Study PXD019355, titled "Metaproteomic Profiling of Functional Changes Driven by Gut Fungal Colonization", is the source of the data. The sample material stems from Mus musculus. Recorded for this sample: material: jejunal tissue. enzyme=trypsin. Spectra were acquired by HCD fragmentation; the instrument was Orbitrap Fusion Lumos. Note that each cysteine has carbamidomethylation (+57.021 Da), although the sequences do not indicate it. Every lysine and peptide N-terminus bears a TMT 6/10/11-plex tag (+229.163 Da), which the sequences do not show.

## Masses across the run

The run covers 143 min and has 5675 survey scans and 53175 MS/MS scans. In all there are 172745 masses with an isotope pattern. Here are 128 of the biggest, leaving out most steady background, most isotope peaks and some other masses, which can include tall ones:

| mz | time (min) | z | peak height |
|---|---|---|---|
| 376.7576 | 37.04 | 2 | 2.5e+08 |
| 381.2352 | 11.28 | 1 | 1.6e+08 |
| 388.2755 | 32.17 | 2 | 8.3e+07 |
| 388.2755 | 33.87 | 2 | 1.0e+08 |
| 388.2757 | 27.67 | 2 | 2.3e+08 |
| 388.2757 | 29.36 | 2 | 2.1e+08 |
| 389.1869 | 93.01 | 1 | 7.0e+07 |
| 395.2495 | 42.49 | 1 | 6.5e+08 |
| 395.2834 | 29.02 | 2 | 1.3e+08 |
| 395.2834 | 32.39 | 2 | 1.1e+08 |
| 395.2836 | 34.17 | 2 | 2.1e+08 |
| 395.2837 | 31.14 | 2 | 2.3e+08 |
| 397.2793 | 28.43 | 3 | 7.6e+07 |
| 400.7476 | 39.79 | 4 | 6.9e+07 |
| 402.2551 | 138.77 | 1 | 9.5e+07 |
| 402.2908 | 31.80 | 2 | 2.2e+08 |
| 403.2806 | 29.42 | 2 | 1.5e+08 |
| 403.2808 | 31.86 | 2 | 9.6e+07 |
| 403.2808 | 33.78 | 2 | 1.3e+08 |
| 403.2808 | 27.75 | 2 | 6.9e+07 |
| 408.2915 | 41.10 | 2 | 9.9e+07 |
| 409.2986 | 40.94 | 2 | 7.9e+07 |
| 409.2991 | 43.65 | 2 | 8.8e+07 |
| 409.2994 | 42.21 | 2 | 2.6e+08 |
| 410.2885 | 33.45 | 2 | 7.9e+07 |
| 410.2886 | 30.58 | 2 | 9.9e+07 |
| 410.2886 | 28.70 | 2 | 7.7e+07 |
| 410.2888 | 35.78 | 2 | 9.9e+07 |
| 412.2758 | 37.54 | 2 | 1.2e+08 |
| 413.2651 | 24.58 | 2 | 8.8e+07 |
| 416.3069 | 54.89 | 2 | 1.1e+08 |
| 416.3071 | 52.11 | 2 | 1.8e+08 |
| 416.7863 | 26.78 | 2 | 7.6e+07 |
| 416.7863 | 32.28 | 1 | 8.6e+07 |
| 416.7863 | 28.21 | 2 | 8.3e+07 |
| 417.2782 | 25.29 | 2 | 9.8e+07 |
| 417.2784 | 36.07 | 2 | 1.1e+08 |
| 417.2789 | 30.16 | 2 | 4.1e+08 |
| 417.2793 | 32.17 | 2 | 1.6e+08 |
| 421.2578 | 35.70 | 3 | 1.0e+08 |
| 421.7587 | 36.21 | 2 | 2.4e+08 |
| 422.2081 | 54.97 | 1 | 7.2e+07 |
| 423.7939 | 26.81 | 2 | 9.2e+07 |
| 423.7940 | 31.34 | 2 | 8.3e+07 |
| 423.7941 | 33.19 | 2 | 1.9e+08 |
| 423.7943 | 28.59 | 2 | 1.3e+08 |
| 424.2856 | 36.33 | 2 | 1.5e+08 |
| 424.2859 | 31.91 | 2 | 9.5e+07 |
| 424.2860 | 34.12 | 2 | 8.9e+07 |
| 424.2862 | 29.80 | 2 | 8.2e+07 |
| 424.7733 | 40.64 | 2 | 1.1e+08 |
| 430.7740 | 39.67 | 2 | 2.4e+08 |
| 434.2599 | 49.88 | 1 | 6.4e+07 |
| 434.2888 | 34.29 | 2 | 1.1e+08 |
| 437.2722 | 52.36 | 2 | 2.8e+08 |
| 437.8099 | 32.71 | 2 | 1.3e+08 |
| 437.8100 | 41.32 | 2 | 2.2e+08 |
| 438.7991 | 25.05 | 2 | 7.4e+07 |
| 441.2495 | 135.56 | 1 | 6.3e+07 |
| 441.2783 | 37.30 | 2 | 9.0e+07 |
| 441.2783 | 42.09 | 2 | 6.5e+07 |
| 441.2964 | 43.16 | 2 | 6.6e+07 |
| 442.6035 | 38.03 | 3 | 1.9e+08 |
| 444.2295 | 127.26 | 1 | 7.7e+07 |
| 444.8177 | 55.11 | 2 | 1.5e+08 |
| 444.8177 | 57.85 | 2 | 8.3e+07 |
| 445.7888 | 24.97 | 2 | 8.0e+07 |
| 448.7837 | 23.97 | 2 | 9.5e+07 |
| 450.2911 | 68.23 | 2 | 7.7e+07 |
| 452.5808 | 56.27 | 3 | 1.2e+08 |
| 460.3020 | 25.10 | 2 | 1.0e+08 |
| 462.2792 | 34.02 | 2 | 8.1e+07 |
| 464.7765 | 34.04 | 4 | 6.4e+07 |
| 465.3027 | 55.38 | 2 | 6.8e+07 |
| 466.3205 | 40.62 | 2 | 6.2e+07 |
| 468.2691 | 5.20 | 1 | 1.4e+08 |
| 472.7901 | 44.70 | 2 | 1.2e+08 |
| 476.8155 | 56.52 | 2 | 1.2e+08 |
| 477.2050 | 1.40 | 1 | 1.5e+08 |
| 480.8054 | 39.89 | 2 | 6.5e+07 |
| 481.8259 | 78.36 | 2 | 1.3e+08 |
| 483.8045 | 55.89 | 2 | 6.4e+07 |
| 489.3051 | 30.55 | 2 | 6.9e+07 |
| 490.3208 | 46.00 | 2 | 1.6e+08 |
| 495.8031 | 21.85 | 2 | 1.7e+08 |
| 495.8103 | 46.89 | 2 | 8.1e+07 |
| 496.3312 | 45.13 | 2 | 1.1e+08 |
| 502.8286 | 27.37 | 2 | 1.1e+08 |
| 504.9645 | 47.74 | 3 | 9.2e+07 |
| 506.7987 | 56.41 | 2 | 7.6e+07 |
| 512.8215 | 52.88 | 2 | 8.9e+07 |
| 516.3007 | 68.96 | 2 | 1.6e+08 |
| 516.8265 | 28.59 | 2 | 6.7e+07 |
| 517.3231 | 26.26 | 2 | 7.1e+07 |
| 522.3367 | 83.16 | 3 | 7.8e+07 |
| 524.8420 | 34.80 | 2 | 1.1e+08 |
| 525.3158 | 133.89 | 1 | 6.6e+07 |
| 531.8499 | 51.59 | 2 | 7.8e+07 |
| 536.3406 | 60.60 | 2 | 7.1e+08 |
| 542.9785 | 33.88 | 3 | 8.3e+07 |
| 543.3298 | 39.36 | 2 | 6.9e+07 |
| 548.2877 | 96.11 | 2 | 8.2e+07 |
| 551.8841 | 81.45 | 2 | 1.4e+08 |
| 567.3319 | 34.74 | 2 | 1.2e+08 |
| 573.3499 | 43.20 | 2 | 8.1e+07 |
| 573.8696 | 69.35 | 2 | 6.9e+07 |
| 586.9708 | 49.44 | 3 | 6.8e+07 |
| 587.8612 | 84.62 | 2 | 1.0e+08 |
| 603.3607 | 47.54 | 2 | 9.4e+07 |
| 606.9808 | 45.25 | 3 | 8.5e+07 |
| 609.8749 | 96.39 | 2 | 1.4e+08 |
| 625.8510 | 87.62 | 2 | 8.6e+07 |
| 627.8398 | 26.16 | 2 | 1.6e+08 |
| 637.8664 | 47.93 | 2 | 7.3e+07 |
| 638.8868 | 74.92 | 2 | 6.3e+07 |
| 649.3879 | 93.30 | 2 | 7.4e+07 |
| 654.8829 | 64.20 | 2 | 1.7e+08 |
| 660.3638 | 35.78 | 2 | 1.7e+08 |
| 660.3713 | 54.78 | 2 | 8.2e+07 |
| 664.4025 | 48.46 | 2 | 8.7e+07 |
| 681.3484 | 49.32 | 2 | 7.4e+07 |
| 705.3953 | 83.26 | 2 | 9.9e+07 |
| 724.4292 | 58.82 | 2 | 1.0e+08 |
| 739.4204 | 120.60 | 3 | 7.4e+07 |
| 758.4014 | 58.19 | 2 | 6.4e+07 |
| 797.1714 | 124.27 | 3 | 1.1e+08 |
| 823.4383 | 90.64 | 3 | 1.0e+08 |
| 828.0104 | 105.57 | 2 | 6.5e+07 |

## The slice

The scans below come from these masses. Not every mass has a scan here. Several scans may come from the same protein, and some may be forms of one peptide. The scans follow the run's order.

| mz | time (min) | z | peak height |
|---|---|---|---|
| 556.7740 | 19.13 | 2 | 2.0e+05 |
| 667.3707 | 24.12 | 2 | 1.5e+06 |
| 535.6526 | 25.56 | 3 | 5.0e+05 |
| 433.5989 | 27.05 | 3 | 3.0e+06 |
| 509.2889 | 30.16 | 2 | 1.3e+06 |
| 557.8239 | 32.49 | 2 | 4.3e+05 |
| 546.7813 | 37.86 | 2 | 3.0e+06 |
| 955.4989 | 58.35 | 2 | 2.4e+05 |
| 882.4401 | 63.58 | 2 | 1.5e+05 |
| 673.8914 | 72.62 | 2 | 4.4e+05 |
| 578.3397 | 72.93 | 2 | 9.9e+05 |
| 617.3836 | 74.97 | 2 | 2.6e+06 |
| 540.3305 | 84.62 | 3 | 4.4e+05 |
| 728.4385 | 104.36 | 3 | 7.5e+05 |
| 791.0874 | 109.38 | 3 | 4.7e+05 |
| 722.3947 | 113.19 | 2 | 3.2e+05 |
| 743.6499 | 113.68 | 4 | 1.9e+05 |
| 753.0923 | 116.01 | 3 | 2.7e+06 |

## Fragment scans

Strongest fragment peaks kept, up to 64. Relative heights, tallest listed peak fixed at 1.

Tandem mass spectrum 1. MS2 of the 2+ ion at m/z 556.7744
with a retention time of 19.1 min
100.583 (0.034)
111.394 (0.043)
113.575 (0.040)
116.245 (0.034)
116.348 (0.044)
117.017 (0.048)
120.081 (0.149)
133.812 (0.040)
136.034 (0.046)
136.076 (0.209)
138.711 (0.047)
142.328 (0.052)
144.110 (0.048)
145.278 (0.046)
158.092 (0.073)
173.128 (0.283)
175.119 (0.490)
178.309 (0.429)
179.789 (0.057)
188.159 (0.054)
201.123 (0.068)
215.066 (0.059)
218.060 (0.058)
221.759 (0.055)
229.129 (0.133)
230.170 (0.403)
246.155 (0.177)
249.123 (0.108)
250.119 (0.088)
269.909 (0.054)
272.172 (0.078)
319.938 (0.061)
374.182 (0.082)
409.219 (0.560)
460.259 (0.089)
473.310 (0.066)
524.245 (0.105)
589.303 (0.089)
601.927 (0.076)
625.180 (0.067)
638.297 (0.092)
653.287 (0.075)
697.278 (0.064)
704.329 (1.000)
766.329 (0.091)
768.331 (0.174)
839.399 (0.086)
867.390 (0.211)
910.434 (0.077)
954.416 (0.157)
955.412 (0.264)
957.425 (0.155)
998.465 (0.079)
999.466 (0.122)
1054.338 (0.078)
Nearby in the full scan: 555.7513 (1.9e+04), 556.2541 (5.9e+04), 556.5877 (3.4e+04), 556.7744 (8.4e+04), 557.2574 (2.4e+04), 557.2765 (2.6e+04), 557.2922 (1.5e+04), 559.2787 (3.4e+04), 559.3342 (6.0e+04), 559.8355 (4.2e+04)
Candidate sequences:
  TEEDYAR [0.99]
Source protein: Protein CREG1 (Creg1, O88668)
Ions assigned: 136.076 is imm Y, 158.092 is y1-NH3, 175.119 is y1, 229.129 is y2-NH3, 230.170 is cleaved tag, 246.155 is y2, 409.219 is y3, 460.259 is b2, 524.245 is y4, 589.303 is b3, 653.287 is y5, 704.329 is b4, 839.399 is a5, 867.390 is b5

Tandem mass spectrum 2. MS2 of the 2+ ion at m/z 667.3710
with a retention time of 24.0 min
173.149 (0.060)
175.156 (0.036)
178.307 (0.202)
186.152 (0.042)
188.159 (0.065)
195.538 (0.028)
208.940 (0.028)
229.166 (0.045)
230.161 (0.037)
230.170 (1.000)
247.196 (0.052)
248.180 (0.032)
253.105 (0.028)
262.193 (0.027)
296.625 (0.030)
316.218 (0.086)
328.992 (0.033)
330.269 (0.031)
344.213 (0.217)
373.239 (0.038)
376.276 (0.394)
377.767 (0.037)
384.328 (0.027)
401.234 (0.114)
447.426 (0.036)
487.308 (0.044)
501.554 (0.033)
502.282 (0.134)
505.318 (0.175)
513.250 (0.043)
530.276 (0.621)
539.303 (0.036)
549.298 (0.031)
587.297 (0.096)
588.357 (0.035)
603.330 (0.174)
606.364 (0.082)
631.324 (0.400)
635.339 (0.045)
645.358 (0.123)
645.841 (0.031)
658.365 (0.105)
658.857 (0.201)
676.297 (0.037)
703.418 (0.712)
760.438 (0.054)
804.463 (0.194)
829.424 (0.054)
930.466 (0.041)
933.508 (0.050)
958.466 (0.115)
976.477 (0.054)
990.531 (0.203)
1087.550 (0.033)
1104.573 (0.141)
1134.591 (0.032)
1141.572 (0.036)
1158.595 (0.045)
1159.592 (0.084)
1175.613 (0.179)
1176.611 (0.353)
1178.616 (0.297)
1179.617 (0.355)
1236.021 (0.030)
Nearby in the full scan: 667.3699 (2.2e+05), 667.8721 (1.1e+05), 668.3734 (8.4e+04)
Candidate sequences:
  NGETPTEK [0.99]
Source protein: Peroxiredoxin-6 (Prdx6, O08709)
Ions assigned: 230.170 is cleaved tag, 316.218 is a1, 344.213 is b1, 373.239 is a2, 376.276 is y1, 401.234 is b2, 487.308 is y2-H2O, 502.282 is a3, 505.318 is y2, 513.250 is b3-NH3, 530.276 is b3, 588.357 is y3-H2O, 603.330 is a4, 606.364 is y3, 631.324 is b4, 658.365 is precursor-H2O(2+), 658.857 is precursor-NH3(2+), 703.418 is y4, 804.463 is y5, 829.424 is b6, 930.466 is a7, 933.508 is y6, 958.466 is b7, 990.531 is y7

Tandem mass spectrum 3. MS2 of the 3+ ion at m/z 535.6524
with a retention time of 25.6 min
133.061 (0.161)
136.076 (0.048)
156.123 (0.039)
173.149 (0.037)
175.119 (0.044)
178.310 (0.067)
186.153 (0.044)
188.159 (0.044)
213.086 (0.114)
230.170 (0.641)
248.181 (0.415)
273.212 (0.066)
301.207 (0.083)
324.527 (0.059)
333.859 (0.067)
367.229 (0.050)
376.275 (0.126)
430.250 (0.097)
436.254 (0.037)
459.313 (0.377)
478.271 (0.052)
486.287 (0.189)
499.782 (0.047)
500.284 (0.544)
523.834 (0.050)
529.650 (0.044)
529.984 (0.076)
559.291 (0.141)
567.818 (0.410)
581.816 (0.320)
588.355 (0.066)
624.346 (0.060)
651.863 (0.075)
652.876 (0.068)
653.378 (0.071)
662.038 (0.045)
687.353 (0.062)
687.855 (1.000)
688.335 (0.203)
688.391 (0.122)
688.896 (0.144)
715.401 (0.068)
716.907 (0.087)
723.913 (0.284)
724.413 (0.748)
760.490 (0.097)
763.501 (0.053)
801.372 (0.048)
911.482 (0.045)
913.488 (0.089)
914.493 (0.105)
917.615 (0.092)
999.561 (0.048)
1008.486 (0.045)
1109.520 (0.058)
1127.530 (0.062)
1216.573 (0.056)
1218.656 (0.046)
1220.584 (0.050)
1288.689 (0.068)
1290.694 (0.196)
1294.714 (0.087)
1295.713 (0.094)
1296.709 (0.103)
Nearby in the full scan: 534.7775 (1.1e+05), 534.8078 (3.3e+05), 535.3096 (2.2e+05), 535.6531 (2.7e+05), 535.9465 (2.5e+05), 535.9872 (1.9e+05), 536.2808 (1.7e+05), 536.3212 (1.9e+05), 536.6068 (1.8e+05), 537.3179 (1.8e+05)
Candidate sequences:
  AEEEPSKK [0.98]
Source protein: Glutamyl aminopeptidase (Enpep, P16406)
Ions assigned: 230.170 is cleaved tag, 273.212 is a1, 301.207 is b1, 376.275 is y1, 430.250 is b2, 459.313 is y4(2+), 523.834 is y5(2+), 529.650 is precursor-H2O(3+), 529.984 is precursor-H2O(3+) isotope, 559.291 is b3, 588.355 is y6(2+), 652.876 is y7(2+), 653.378 is y7(2+) isotope, 688.335 is b4, 917.615 is y4

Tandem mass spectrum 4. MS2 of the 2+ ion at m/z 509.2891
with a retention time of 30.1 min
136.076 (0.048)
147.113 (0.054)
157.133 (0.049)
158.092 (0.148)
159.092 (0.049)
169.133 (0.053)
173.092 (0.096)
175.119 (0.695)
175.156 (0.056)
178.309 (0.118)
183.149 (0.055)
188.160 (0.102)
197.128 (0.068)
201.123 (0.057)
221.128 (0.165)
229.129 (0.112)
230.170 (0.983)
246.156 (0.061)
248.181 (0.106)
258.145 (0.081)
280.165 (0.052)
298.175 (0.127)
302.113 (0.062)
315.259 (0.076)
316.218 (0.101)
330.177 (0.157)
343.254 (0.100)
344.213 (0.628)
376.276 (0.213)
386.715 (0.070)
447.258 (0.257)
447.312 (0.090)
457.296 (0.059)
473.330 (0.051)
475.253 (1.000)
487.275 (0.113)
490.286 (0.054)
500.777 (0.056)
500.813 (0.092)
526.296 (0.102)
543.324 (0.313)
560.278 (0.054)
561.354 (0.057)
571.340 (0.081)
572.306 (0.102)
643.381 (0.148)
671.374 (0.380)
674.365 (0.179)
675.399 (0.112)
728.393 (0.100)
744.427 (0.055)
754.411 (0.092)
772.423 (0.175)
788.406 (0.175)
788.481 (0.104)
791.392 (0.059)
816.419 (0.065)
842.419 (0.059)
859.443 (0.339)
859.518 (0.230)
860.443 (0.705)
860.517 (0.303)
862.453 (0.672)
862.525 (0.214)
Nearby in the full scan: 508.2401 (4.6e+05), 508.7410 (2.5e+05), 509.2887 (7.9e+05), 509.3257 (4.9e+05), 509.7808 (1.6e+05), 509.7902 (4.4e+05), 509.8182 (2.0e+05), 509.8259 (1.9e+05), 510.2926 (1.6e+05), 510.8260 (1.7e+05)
Candidate sequences:
  NMPVTAR [0.99]
Source protein: Peroxiredoxin-6 (Prdx6, O08709)
Ions assigned: 158.092 is y1-NH3, 169.133 is PV-CO internal, 173.092 is TA internal, 175.119 is y1, 197.128 is PV internal, 201.123 is VT internal, 229.129 is y2-NH3, 230.170 is cleaved tag, 246.156 is y2, 280.165 is PVT-H2O internal, 298.175 is PVT internal, 316.218 is a1, 330.177 is y3-NH3, 344.213 is b1, 447.258 is a2, 475.253 is b2, 500.777 is precursor-NH3(2+), 526.296 is y5-NH3, 543.324 is y5, 572.306 is b3, 643.381 is a4, 671.374 is b4, 674.365 is y6, 744.427 is a5, 754.411 is b5-H2O, 772.423 is b5

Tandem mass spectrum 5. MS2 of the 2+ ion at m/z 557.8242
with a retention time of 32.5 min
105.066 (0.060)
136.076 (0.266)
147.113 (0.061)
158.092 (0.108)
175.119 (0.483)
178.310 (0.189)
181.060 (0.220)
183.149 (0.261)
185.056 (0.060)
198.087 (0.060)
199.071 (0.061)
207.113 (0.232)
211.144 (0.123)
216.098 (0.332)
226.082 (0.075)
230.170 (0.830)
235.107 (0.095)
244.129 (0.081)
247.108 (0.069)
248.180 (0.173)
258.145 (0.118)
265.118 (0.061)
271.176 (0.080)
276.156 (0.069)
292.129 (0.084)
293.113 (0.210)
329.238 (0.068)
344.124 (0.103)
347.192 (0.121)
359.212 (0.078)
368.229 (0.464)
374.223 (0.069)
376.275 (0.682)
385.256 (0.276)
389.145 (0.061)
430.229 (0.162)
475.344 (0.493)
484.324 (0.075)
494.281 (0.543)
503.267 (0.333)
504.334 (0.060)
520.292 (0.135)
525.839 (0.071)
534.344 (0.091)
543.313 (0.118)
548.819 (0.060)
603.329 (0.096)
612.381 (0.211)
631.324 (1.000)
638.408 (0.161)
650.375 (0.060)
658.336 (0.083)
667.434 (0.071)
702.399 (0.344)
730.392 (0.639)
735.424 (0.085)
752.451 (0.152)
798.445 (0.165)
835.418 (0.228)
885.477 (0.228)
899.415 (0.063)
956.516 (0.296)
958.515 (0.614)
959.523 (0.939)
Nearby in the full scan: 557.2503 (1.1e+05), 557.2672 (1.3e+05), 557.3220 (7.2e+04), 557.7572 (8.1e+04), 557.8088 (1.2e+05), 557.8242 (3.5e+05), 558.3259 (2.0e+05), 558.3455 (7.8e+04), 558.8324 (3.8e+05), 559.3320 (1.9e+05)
Candidate sequences:
  SGEQVPIR [0.99]
Source protein: Glutamyl aminopeptidase (Enpep, P16406)
Ions assigned: 158.092 is y1-NH3, 175.119 is y1, 230.170 is cleaved tag, 271.176 is y2-NH3, 368.229 is y3-NH3, 374.223 is b2, 385.256 is y3, 484.324 is y4, 503.267 is b3, 548.819 is precursor-H2O(2+), 603.329 is a4, 612.381 is y5, 631.324 is b4, 702.399 is a5, 730.392 is b5, 798.445 is y7

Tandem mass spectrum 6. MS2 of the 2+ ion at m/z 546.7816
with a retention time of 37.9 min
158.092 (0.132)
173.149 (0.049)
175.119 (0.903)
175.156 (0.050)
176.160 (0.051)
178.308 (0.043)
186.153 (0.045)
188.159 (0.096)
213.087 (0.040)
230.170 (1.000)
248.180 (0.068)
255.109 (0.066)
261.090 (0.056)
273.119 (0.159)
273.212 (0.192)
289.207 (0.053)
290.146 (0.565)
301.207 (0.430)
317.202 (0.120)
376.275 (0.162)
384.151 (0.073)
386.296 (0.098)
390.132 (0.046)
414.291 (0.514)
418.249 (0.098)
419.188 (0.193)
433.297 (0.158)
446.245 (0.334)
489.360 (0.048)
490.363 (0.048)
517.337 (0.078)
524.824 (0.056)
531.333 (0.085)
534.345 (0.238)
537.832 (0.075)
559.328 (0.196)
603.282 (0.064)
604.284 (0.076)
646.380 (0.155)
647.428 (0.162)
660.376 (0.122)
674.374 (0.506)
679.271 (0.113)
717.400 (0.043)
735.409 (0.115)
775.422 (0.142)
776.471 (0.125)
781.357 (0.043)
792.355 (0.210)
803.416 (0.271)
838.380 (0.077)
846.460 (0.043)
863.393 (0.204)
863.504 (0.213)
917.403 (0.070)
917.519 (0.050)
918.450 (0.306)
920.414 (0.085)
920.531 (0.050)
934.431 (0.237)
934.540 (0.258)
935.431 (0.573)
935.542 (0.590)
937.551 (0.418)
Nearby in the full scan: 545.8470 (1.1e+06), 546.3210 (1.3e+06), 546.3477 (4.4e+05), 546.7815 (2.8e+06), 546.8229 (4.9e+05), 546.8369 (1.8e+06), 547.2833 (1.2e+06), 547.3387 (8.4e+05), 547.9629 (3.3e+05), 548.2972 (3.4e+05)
Candidate sequences:
  ALMEEDR [0.95]
Source protein: Glutamyl aminopeptidase (Enpep, P16406)
Ions assigned: 158.092 is y1-NH3, 175.119 is y1, 230.170 is cleaved tag, 273.119 is y2-NH3, 273.212 is a1, 290.146 is y2, 301.207 is b1, 386.296 is a2, 390.132 is MEE internal, 414.291 is b2, 419.188 is y3, 517.337 is a3, 646.380 is a4, 674.374 is b4, 679.271 is y5, 775.422 is a5, 792.355 is y6, 803.416 is b5, 918.450 is b6

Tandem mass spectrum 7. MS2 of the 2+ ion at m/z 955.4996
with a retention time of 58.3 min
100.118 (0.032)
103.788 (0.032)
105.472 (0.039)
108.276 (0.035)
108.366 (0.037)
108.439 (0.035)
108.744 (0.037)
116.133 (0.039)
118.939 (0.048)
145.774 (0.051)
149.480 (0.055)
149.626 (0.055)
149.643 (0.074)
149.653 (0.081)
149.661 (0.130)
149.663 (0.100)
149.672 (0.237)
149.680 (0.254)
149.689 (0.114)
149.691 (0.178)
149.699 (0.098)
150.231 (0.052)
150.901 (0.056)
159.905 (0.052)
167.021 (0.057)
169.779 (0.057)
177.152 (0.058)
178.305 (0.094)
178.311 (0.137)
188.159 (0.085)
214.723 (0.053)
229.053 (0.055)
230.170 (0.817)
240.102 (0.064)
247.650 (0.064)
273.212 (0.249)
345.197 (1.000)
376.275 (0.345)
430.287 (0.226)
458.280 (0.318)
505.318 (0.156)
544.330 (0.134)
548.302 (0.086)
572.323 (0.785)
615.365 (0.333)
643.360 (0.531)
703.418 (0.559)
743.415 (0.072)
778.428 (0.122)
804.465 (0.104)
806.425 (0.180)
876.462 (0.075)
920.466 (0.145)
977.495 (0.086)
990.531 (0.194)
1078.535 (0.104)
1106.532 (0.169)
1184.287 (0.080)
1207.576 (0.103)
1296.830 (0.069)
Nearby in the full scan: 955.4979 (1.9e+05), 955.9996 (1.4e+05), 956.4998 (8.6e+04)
Relative to scan 2, the neutral mass is about 576.26 Da heavier. The peaks in common include that scan's y1, y2, y4, y5 and y7. Moved by the same mass: that scan's b1 to 920.466 (b6 here), b2 to 977.495 (b7 here), b3 to 1106.532 (b8 here), b4 to 1207.576 (b9 here).
Candidate sequences:
  DINAYNGETPTEK [0.99]
Source protein: Peroxiredoxin-6 (Prdx6, O08709)
Ions assigned: 230.170 is cleaved tag, 345.197 is b1, 376.275 is y1, 430.287 is a2, 458.280 is b2, 505.318 is y2, 544.330 is a3, 572.323 is b3, 615.365 is a4, 643.360 is b4, 703.418 is y4, 778.428 is a5, 804.465 is y5, 806.425 is b5, 920.466 is b6, 977.495 is b7, 990.531 is y7, 1078.535 is a8, 1106.532 is b8, 1207.576 is b9

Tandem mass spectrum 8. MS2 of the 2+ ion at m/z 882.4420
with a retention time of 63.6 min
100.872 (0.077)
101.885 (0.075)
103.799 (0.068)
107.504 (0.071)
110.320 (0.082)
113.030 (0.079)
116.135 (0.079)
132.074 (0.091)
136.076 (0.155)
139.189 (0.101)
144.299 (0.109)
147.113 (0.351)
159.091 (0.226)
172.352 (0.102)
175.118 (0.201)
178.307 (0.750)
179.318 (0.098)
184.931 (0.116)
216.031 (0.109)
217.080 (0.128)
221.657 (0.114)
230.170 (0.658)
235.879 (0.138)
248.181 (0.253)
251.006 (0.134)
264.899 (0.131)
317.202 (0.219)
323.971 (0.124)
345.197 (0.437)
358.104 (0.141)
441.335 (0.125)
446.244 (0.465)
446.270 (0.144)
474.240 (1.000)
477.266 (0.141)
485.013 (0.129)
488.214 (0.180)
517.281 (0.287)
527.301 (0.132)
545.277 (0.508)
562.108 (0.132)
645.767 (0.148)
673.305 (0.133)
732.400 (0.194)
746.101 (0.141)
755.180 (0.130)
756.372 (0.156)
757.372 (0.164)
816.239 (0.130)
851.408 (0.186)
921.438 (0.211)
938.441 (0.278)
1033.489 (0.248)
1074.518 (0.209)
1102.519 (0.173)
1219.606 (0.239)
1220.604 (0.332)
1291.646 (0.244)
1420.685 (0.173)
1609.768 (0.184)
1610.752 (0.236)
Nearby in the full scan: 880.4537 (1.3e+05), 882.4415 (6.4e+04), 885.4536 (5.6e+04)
Candidate sequences:
  DEAPNFEANTTIGR [0.99]
Source protein: Peroxiredoxin-6 (Prdx6, O08709)
Ions assigned: 175.118 is y1, 230.170 is cleaved tag, 317.202 is a1, 345.197 is b1, 446.244 is a2, 446.270 is y4, 474.240 is b2, 488.214 is PNFE internal, 517.281 is a3, 545.277 is b3, 732.400 is y7, 756.372 is b5, 1219.606 is y11, 1220.604 is y11 isotope

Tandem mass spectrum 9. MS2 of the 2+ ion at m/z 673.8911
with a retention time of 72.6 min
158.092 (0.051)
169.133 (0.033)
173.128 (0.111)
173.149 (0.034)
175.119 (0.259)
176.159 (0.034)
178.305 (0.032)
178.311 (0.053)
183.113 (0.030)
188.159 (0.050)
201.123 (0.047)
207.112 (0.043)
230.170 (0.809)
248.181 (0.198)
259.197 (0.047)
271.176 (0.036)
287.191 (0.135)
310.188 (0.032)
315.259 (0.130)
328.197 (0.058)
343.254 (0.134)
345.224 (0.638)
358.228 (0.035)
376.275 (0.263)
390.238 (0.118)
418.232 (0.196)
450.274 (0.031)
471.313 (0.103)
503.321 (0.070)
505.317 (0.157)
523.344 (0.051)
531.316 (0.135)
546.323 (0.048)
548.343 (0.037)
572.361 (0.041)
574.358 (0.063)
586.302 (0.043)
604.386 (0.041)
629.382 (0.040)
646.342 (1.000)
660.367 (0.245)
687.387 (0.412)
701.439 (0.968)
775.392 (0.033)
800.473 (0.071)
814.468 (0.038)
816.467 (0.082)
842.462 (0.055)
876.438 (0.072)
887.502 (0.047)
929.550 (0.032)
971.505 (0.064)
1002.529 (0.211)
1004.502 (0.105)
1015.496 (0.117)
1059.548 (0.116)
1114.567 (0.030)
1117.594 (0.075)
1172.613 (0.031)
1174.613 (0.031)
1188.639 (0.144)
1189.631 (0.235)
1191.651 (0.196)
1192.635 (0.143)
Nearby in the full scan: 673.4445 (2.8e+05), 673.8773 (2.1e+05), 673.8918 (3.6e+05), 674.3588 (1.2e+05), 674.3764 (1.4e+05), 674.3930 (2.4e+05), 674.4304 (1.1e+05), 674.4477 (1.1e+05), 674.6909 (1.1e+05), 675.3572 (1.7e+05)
Candidate sequences:
  GMLDPVEK [0.99]
Source protein: Peroxiredoxin-6 (Prdx6, O08709)
Ions assigned: 230.170 is cleaved tag, 259.197 is a1, 287.191 is b1, 376.275 is y1, 390.238 is a2, 418.232 is b2, 503.321 is a3, 505.317 is y2, 531.316 is b3, 604.386 is y3, 646.342 is b4, 701.439 is y4, 814.468 is a6, 816.467 is y5, 842.462 is b6, 929.550 is y6, 971.505 is b7

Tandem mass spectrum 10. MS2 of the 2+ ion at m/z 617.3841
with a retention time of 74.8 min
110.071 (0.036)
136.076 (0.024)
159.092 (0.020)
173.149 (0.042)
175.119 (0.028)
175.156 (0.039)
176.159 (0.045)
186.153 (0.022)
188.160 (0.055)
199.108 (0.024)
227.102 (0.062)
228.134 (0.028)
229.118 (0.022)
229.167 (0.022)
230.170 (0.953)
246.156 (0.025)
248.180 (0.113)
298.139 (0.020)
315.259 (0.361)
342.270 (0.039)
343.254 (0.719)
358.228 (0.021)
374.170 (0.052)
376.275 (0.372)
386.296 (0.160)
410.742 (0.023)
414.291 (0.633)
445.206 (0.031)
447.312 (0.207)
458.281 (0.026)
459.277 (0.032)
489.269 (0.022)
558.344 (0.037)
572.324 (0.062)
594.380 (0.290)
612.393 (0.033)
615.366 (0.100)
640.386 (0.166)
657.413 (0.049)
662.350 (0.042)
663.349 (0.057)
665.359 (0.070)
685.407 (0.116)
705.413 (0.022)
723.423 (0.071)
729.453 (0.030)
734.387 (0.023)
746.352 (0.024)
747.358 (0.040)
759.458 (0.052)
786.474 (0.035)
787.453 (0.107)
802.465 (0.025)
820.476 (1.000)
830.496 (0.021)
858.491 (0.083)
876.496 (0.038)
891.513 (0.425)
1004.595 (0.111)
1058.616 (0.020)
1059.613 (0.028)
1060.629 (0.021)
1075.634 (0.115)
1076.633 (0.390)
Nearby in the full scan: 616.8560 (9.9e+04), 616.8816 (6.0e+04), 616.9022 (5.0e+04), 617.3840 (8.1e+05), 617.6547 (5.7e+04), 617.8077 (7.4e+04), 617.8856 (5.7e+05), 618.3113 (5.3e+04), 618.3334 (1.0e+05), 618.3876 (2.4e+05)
Candidate sequences:
  LAPEFAK [0.99]
Source protein: Peroxiredoxin-6 (Prdx6, O08709)
Ions assigned: 199.108 is PE-CO internal, 227.102 is PE internal, 230.170 is cleaved tag, 298.139 is APE internal, 315.259 is a1, 343.254 is b1, 374.170 is PEF internal, 376.275 is y1, 386.296 is a2, 410.742 is y5(2+), 414.291 is b2, 445.206 is APEF internal, 447.312 is y2, 594.380 is y3, 612.393 is a4, 640.386 is b4, 705.413 is y4-H2O, 723.423 is y4, 759.458 is a5, 787.453 is b5, 802.465 is y5-H2O, 820.476 is y5, 830.496 is a6, 858.491 is b6, 891.513 is y6

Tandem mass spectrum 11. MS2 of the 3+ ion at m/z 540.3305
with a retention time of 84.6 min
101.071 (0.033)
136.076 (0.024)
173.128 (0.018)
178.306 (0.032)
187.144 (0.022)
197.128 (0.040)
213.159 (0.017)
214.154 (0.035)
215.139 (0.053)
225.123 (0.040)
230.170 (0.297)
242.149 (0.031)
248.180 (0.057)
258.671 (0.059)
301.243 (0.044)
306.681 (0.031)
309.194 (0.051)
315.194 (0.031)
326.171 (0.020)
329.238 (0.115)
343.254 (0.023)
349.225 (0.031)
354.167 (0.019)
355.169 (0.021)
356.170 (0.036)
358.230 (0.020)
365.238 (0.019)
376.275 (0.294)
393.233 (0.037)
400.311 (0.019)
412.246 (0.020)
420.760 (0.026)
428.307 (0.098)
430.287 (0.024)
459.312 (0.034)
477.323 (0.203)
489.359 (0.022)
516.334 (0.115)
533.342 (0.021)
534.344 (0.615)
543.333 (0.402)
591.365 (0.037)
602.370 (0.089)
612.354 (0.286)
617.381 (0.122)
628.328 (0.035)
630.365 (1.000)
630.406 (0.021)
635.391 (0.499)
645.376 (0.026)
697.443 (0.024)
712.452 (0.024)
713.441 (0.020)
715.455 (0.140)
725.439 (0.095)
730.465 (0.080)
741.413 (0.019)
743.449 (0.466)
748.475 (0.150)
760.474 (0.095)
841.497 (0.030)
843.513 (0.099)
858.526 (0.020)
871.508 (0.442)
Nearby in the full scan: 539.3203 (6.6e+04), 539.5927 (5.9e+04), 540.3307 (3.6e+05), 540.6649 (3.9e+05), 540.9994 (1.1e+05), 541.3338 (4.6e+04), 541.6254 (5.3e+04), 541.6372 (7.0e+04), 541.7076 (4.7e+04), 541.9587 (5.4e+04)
Candidate sequences:
  VVDSLQLTGTK [0.99]
Source protein: Peroxiredoxin-6 (Prdx6, O08709)
Ions assigned: 101.071 is imm Q, 187.144 is LT-CO internal, 197.128 is LT-H2O internal, 214.154 is LQ-CO internal, 215.139 is LT internal, 230.170 is cleaved tag, 242.149 is LQ internal, 258.671 is y3-H2O(2+), 301.243 is a1, 309.194 is y4-H2O(2+), 329.238 is b1, 376.275 is y1, 400.311 is a2, 428.307 is b2, 459.312 is y2-H2O, 477.323 is y2, 516.334 is y3-H2O, 534.344 is y3, 543.333 is b3, 602.370 is a4, 612.354 is b4-H2O, 617.381 is y4-H2O, 630.365 is b4, 635.391 is y4, 715.455 is a5, 725.439 is b5-H2O, 730.465 is y5-H2O, 743.449 is b5, 748.475 is y5, 843.513 is a6, 858.526 is y6-H2O, 871.508 is b6

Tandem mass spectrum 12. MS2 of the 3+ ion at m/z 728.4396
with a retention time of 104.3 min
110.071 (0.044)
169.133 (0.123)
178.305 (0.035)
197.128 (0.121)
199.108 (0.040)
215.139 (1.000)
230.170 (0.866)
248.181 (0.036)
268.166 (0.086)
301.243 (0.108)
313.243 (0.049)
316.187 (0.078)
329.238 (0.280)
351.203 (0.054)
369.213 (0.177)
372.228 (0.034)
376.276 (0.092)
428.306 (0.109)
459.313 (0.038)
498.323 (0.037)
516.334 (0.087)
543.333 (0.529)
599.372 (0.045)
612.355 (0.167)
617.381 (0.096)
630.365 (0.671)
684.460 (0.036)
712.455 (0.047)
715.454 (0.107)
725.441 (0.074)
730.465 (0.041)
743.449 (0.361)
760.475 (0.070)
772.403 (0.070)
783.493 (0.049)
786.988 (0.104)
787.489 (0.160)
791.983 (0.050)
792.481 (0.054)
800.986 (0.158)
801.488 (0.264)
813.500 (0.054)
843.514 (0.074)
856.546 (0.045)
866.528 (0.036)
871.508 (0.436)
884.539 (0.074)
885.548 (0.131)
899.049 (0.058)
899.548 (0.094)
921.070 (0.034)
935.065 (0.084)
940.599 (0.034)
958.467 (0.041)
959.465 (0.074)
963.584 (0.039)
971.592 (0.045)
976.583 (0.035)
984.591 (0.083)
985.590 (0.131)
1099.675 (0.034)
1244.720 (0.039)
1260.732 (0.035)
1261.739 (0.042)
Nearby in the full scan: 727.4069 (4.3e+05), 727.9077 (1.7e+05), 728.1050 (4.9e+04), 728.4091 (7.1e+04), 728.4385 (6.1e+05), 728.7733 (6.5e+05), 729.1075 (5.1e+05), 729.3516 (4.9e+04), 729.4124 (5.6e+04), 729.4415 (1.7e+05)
Relative to scan 11, the neutral mass is about 564.33 Da heavier. Recurring here: that scan's b1, b2, b3, b4, b5 and b6. Shifted by that mass: that scan's y1 to 940.599 (y7 here).
Candidate sequences:
  VVDSLQLTGTKPVATPV [0.99]
Source protein: Peroxiredoxin-6 (Prdx6, O08709)
Ions assigned: 197.128 is y2-H2O, 199.108 is TP internal, 215.139 is y2, 230.170 is cleaved tag, 268.166 is PVA internal, 301.243 is a1, 316.187 is y3, 329.238 is b1, 369.213 is y4-H2O, 428.306 is b2, 459.313 is TK internal, 498.323 is GTK-H2O internal, 516.334 is GTK internal, 543.333 is b3, 612.355 is b4-H2O, 617.381 is TGTK internal, 630.365 is b4, 715.454 is a5, 725.441 is b5-H2O, 743.449 is b5, 791.983 is b11-H2O(2+), 792.481 is b11-NH3(2+), 800.986 is b11(2+), 801.488 is b11(2+) isotope, 843.514 is a6, 871.508 is b6, 899.049 is b13(2+), 899.548 is b13(2+) isotope, 940.599 is y7, 976.583 is b15-NH3(2+), 984.591 is b7

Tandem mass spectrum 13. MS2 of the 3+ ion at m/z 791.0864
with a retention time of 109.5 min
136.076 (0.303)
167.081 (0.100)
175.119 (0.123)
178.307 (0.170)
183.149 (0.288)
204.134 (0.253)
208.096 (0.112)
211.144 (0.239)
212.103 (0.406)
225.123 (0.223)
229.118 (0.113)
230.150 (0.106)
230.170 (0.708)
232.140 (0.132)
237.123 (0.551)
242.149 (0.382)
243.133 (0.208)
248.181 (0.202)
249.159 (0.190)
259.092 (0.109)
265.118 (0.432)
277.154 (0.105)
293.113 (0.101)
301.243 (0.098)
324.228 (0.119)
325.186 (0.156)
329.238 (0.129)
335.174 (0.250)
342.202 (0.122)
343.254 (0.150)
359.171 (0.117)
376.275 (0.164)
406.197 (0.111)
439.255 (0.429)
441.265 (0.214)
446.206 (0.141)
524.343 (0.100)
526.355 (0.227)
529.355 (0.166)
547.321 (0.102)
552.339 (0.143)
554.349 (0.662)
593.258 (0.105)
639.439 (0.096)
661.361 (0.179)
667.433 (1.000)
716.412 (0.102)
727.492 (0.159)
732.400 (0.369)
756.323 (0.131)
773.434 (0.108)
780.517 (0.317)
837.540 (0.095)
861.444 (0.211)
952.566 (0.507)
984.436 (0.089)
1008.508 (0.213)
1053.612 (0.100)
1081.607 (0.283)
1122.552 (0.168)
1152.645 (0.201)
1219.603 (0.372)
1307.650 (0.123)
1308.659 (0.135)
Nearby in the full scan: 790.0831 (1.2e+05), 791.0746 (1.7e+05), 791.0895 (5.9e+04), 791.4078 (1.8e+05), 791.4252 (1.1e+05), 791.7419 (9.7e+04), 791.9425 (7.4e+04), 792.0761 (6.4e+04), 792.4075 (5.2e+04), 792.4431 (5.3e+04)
Against scan 8, this peptide measures about 607.37 Da heavier. Shared peaks include scan 8's y1, y7 and y11. Shifted by that mass: scan 8's b1 to 952.566 (b8 here), b2 to 1081.607 (b9 here), b3 to 1152.645 (b10 here).
Candidate sequences:
  PGGLLLGDEAPNFEANTTIGR [0.99]
Source protein: Peroxiredoxin-6 (Prdx6, O08709)
Ions assigned: 175.119 is y1, 230.170 is cleaved tag, 232.140 is y2, 359.171 is PNF internal, 441.265 is b3, 526.355 is a4, 547.321 is y5, 554.349 is b4, 639.439 is a5, 661.361 is y6, 667.433 is b5, 732.400 is y7, 780.517 is b6, 837.540 is b7, 861.444 is y8, 952.566 is b8, 1008.508 is y9, 1053.612 is a9, 1081.607 is b9, 1122.552 is y10, 1152.645 is b10, 1219.603 is y11

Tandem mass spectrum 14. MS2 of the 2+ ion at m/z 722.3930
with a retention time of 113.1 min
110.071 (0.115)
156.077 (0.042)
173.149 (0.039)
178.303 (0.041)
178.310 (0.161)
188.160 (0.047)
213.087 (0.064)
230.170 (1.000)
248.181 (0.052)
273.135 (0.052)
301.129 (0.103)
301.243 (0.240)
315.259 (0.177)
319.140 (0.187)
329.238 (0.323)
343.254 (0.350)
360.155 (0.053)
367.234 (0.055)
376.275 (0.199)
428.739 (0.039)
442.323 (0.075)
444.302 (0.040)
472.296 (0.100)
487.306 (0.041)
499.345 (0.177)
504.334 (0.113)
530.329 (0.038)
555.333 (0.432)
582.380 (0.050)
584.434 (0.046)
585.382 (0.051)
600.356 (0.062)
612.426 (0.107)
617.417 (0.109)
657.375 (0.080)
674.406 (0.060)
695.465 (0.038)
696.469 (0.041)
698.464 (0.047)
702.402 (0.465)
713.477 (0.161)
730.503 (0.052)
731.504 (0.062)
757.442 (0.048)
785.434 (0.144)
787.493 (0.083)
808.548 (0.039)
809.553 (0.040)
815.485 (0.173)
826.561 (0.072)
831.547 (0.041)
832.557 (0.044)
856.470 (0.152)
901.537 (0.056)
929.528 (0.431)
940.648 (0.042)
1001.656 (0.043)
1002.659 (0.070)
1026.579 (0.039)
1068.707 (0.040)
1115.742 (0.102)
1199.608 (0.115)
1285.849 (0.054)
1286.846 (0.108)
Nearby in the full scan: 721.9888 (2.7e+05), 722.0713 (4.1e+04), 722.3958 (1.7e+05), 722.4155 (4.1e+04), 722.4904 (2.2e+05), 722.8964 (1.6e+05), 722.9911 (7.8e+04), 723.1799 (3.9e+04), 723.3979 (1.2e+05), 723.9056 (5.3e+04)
Candidate sequences:
  LPDFINPVHY [0.99]
Source protein: Glutamyl aminopeptidase (Enpep, P16406)
Ions assigned: 110.071 is imm H, 230.170 is cleaved tag, 301.129 is y2-H2O, 315.259 is a1, 319.140 is y2, 343.254 is b1, 360.155 is PDF internal, 555.333 is b3, 674.406 is a4, 702.402 is b4, 787.493 is a5, 815.485 is b5, 901.537 is a6, 929.528 is b6, 1026.579 is b7

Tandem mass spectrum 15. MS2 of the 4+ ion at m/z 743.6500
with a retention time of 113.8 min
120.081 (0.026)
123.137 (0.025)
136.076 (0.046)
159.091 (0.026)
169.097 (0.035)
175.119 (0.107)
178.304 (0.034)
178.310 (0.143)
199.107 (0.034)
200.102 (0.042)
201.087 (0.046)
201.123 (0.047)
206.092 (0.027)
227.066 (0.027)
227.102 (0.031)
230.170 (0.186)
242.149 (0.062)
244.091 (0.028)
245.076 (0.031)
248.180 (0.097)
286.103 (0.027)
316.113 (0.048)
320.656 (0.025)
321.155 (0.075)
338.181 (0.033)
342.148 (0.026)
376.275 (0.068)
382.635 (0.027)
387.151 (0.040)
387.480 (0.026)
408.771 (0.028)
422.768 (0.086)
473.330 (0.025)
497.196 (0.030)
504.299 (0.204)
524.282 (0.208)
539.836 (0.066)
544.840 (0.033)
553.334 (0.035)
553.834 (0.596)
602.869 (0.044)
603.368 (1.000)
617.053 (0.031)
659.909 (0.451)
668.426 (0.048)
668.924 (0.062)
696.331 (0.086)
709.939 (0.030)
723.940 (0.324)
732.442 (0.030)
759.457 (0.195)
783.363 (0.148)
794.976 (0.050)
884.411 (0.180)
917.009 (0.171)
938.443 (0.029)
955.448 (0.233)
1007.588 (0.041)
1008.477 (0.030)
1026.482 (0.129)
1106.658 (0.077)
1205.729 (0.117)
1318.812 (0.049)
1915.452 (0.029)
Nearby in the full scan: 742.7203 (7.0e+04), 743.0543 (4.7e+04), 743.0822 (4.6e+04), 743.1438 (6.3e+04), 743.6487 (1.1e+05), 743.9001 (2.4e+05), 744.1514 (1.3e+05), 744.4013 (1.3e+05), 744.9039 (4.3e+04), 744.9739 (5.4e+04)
Candidate sequences:
  KQEYVVIQAAEDLAATSGDSVYR [0.99]
Source protein: Glutamyl aminopeptidase (Enpep, P16406)
Ions assigned: 136.076 is imm Y, 175.119 is y1, 200.102 is QA internal, 201.087 is AE internal, 227.066 is ED-H2O internal, 230.170 is cleaved tag, 242.149 is IQ internal, 245.076 is ED internal, 316.113 is AED internal, 321.155 is y2-NH3, 338.181 is y2, 387.151 is AAED internal, 422.768 is b3(2+), 504.299 is b4(2+), 524.282 is y4, 553.834 is b5(2+), 603.368 is b6(2+), 659.909 is b7(2+), 696.331 is y6, 723.940 is b8(2+), 759.457 is b9(2+), 783.363 is y7, 794.976 is b10(2+), 884.411 is y8, 917.009 is b12(2+), 955.448 is y9, 1007.588 is b4, 1008.477 is y10-H2O, 1026.482 is y10, 1106.658 is b5, 1205.729 is b6, 1318.812 is b7

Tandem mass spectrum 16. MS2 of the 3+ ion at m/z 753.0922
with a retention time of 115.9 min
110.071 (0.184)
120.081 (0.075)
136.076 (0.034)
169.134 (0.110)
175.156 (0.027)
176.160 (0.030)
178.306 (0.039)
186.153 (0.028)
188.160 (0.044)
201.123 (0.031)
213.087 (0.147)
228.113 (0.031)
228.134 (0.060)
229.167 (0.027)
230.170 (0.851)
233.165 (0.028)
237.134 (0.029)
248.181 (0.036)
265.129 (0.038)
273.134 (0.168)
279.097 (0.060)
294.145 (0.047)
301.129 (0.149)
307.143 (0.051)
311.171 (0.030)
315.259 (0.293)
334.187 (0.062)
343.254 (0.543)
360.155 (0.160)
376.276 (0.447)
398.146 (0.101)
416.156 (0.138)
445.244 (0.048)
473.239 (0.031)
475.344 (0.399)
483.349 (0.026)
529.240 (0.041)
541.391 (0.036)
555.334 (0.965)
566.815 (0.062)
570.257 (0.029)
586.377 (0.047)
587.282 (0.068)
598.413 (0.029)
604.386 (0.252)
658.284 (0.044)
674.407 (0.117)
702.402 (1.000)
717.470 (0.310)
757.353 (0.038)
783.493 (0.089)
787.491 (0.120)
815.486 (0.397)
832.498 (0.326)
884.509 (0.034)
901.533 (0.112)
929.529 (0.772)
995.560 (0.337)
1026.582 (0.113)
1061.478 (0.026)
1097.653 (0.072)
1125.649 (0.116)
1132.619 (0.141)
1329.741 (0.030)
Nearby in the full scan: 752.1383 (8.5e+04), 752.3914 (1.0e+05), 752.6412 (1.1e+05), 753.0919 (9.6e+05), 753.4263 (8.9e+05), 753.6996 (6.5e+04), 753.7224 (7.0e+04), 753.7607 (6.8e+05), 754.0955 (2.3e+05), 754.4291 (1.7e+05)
Relative to scan 14, the neutral mass is about 813.48 Da heavier. The peaks in common include scan 14's b1, b3, b4, b5, b6 and b7. Moved by the same mass: scan 14's y2 to 1132.619 (y7 here).
Candidate sequences:
  LPDFINPVHYDLEVK [0.99]
Source protein: Glutamyl aminopeptidase (Enpep, P16406)
Ions assigned: 110.071 is imm H, 120.081 is imm F, 136.076 is imm Y, 213.087 is PD internal, 228.134 is IN internal, 230.170 is cleaved tag, 237.134 is VH internal, 273.134 is HY-CO internal, 279.097 is YD internal, 301.129 is HY internal, 311.171 is NPV internal, 315.259 is a1, 334.187 is PVH internal, 343.254 is b1, 360.155 is PDF internal, 376.276 is y1, 416.156 is HYD internal, 473.239 is PDFI internal, 475.344 is y2, 529.240 is HYDL internal, 555.334 is b3, 566.815 is y7(2+), 586.377 is y3-H2O, 587.282 is PDFIN internal, 604.386 is y3, 674.407 is a4, 702.402 is b4, 717.470 is y4, 787.491 is a5, 815.486 is b5, 832.498 is y5, 901.533 is a6, 929.529 is b6, 995.560 is y6, 1026.582 is b7, 1097.653 is a8, 1125.649 is b8, 1132.619 is y7

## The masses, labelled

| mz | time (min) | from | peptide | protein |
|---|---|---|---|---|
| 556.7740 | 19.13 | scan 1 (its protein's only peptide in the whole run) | TEEDYAR | Creg1 (rests on one peptide) |
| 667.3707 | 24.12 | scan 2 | NGETPTEK | Prdx6 |
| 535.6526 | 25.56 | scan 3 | AEEEPSKK | Enpep |
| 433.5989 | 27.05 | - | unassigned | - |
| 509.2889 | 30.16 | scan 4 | NMPVTAR | Prdx6 |
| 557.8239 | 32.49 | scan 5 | SGEQVPIR | Enpep |
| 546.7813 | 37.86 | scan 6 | ALMEEDR | Enpep |
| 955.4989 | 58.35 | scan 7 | DINAYNGETPTEK | Prdx6 |
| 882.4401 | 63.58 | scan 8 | DEAPNFEANTTIGR | Prdx6 |
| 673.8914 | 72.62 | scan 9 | GMLDPVEK | Prdx6 |
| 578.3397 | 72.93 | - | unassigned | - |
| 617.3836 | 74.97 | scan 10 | LAPEFAK | Prdx6 |
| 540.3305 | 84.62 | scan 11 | VVDSLQLTGTK | Prdx6 |
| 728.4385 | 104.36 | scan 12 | VVDSLQLTGTKPVATPV | Prdx6 |
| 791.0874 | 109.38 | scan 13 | PGGLLLGDEAPNFEANTTIGR | Prdx6 |
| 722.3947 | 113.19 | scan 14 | LPDFINPVHY | Enpep |
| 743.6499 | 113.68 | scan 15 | KQEYVVIQAAEDLAATSGDSVYR | Enpep |
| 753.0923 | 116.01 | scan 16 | LPDFINPVHYDLEVK | Enpep |

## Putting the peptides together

- Scans 2, 4, 7, 8, 9, 10, 11, 12 and 13: 9 peptides of Peroxiredoxin-6 (Prdx6, O08709). These scans cover residues 2-22, 57-63, 85-97, 115-122, 126-132 and 163-179 of its 224 residues.
- Scans 3, 5, 6, 14, 15 and 16: 6 peptides of Glutamyl aminopeptidase (Enpep, P16406). These scans cover residues 4-11, 85-106, 143-150 and 157-179 of its 945 residues.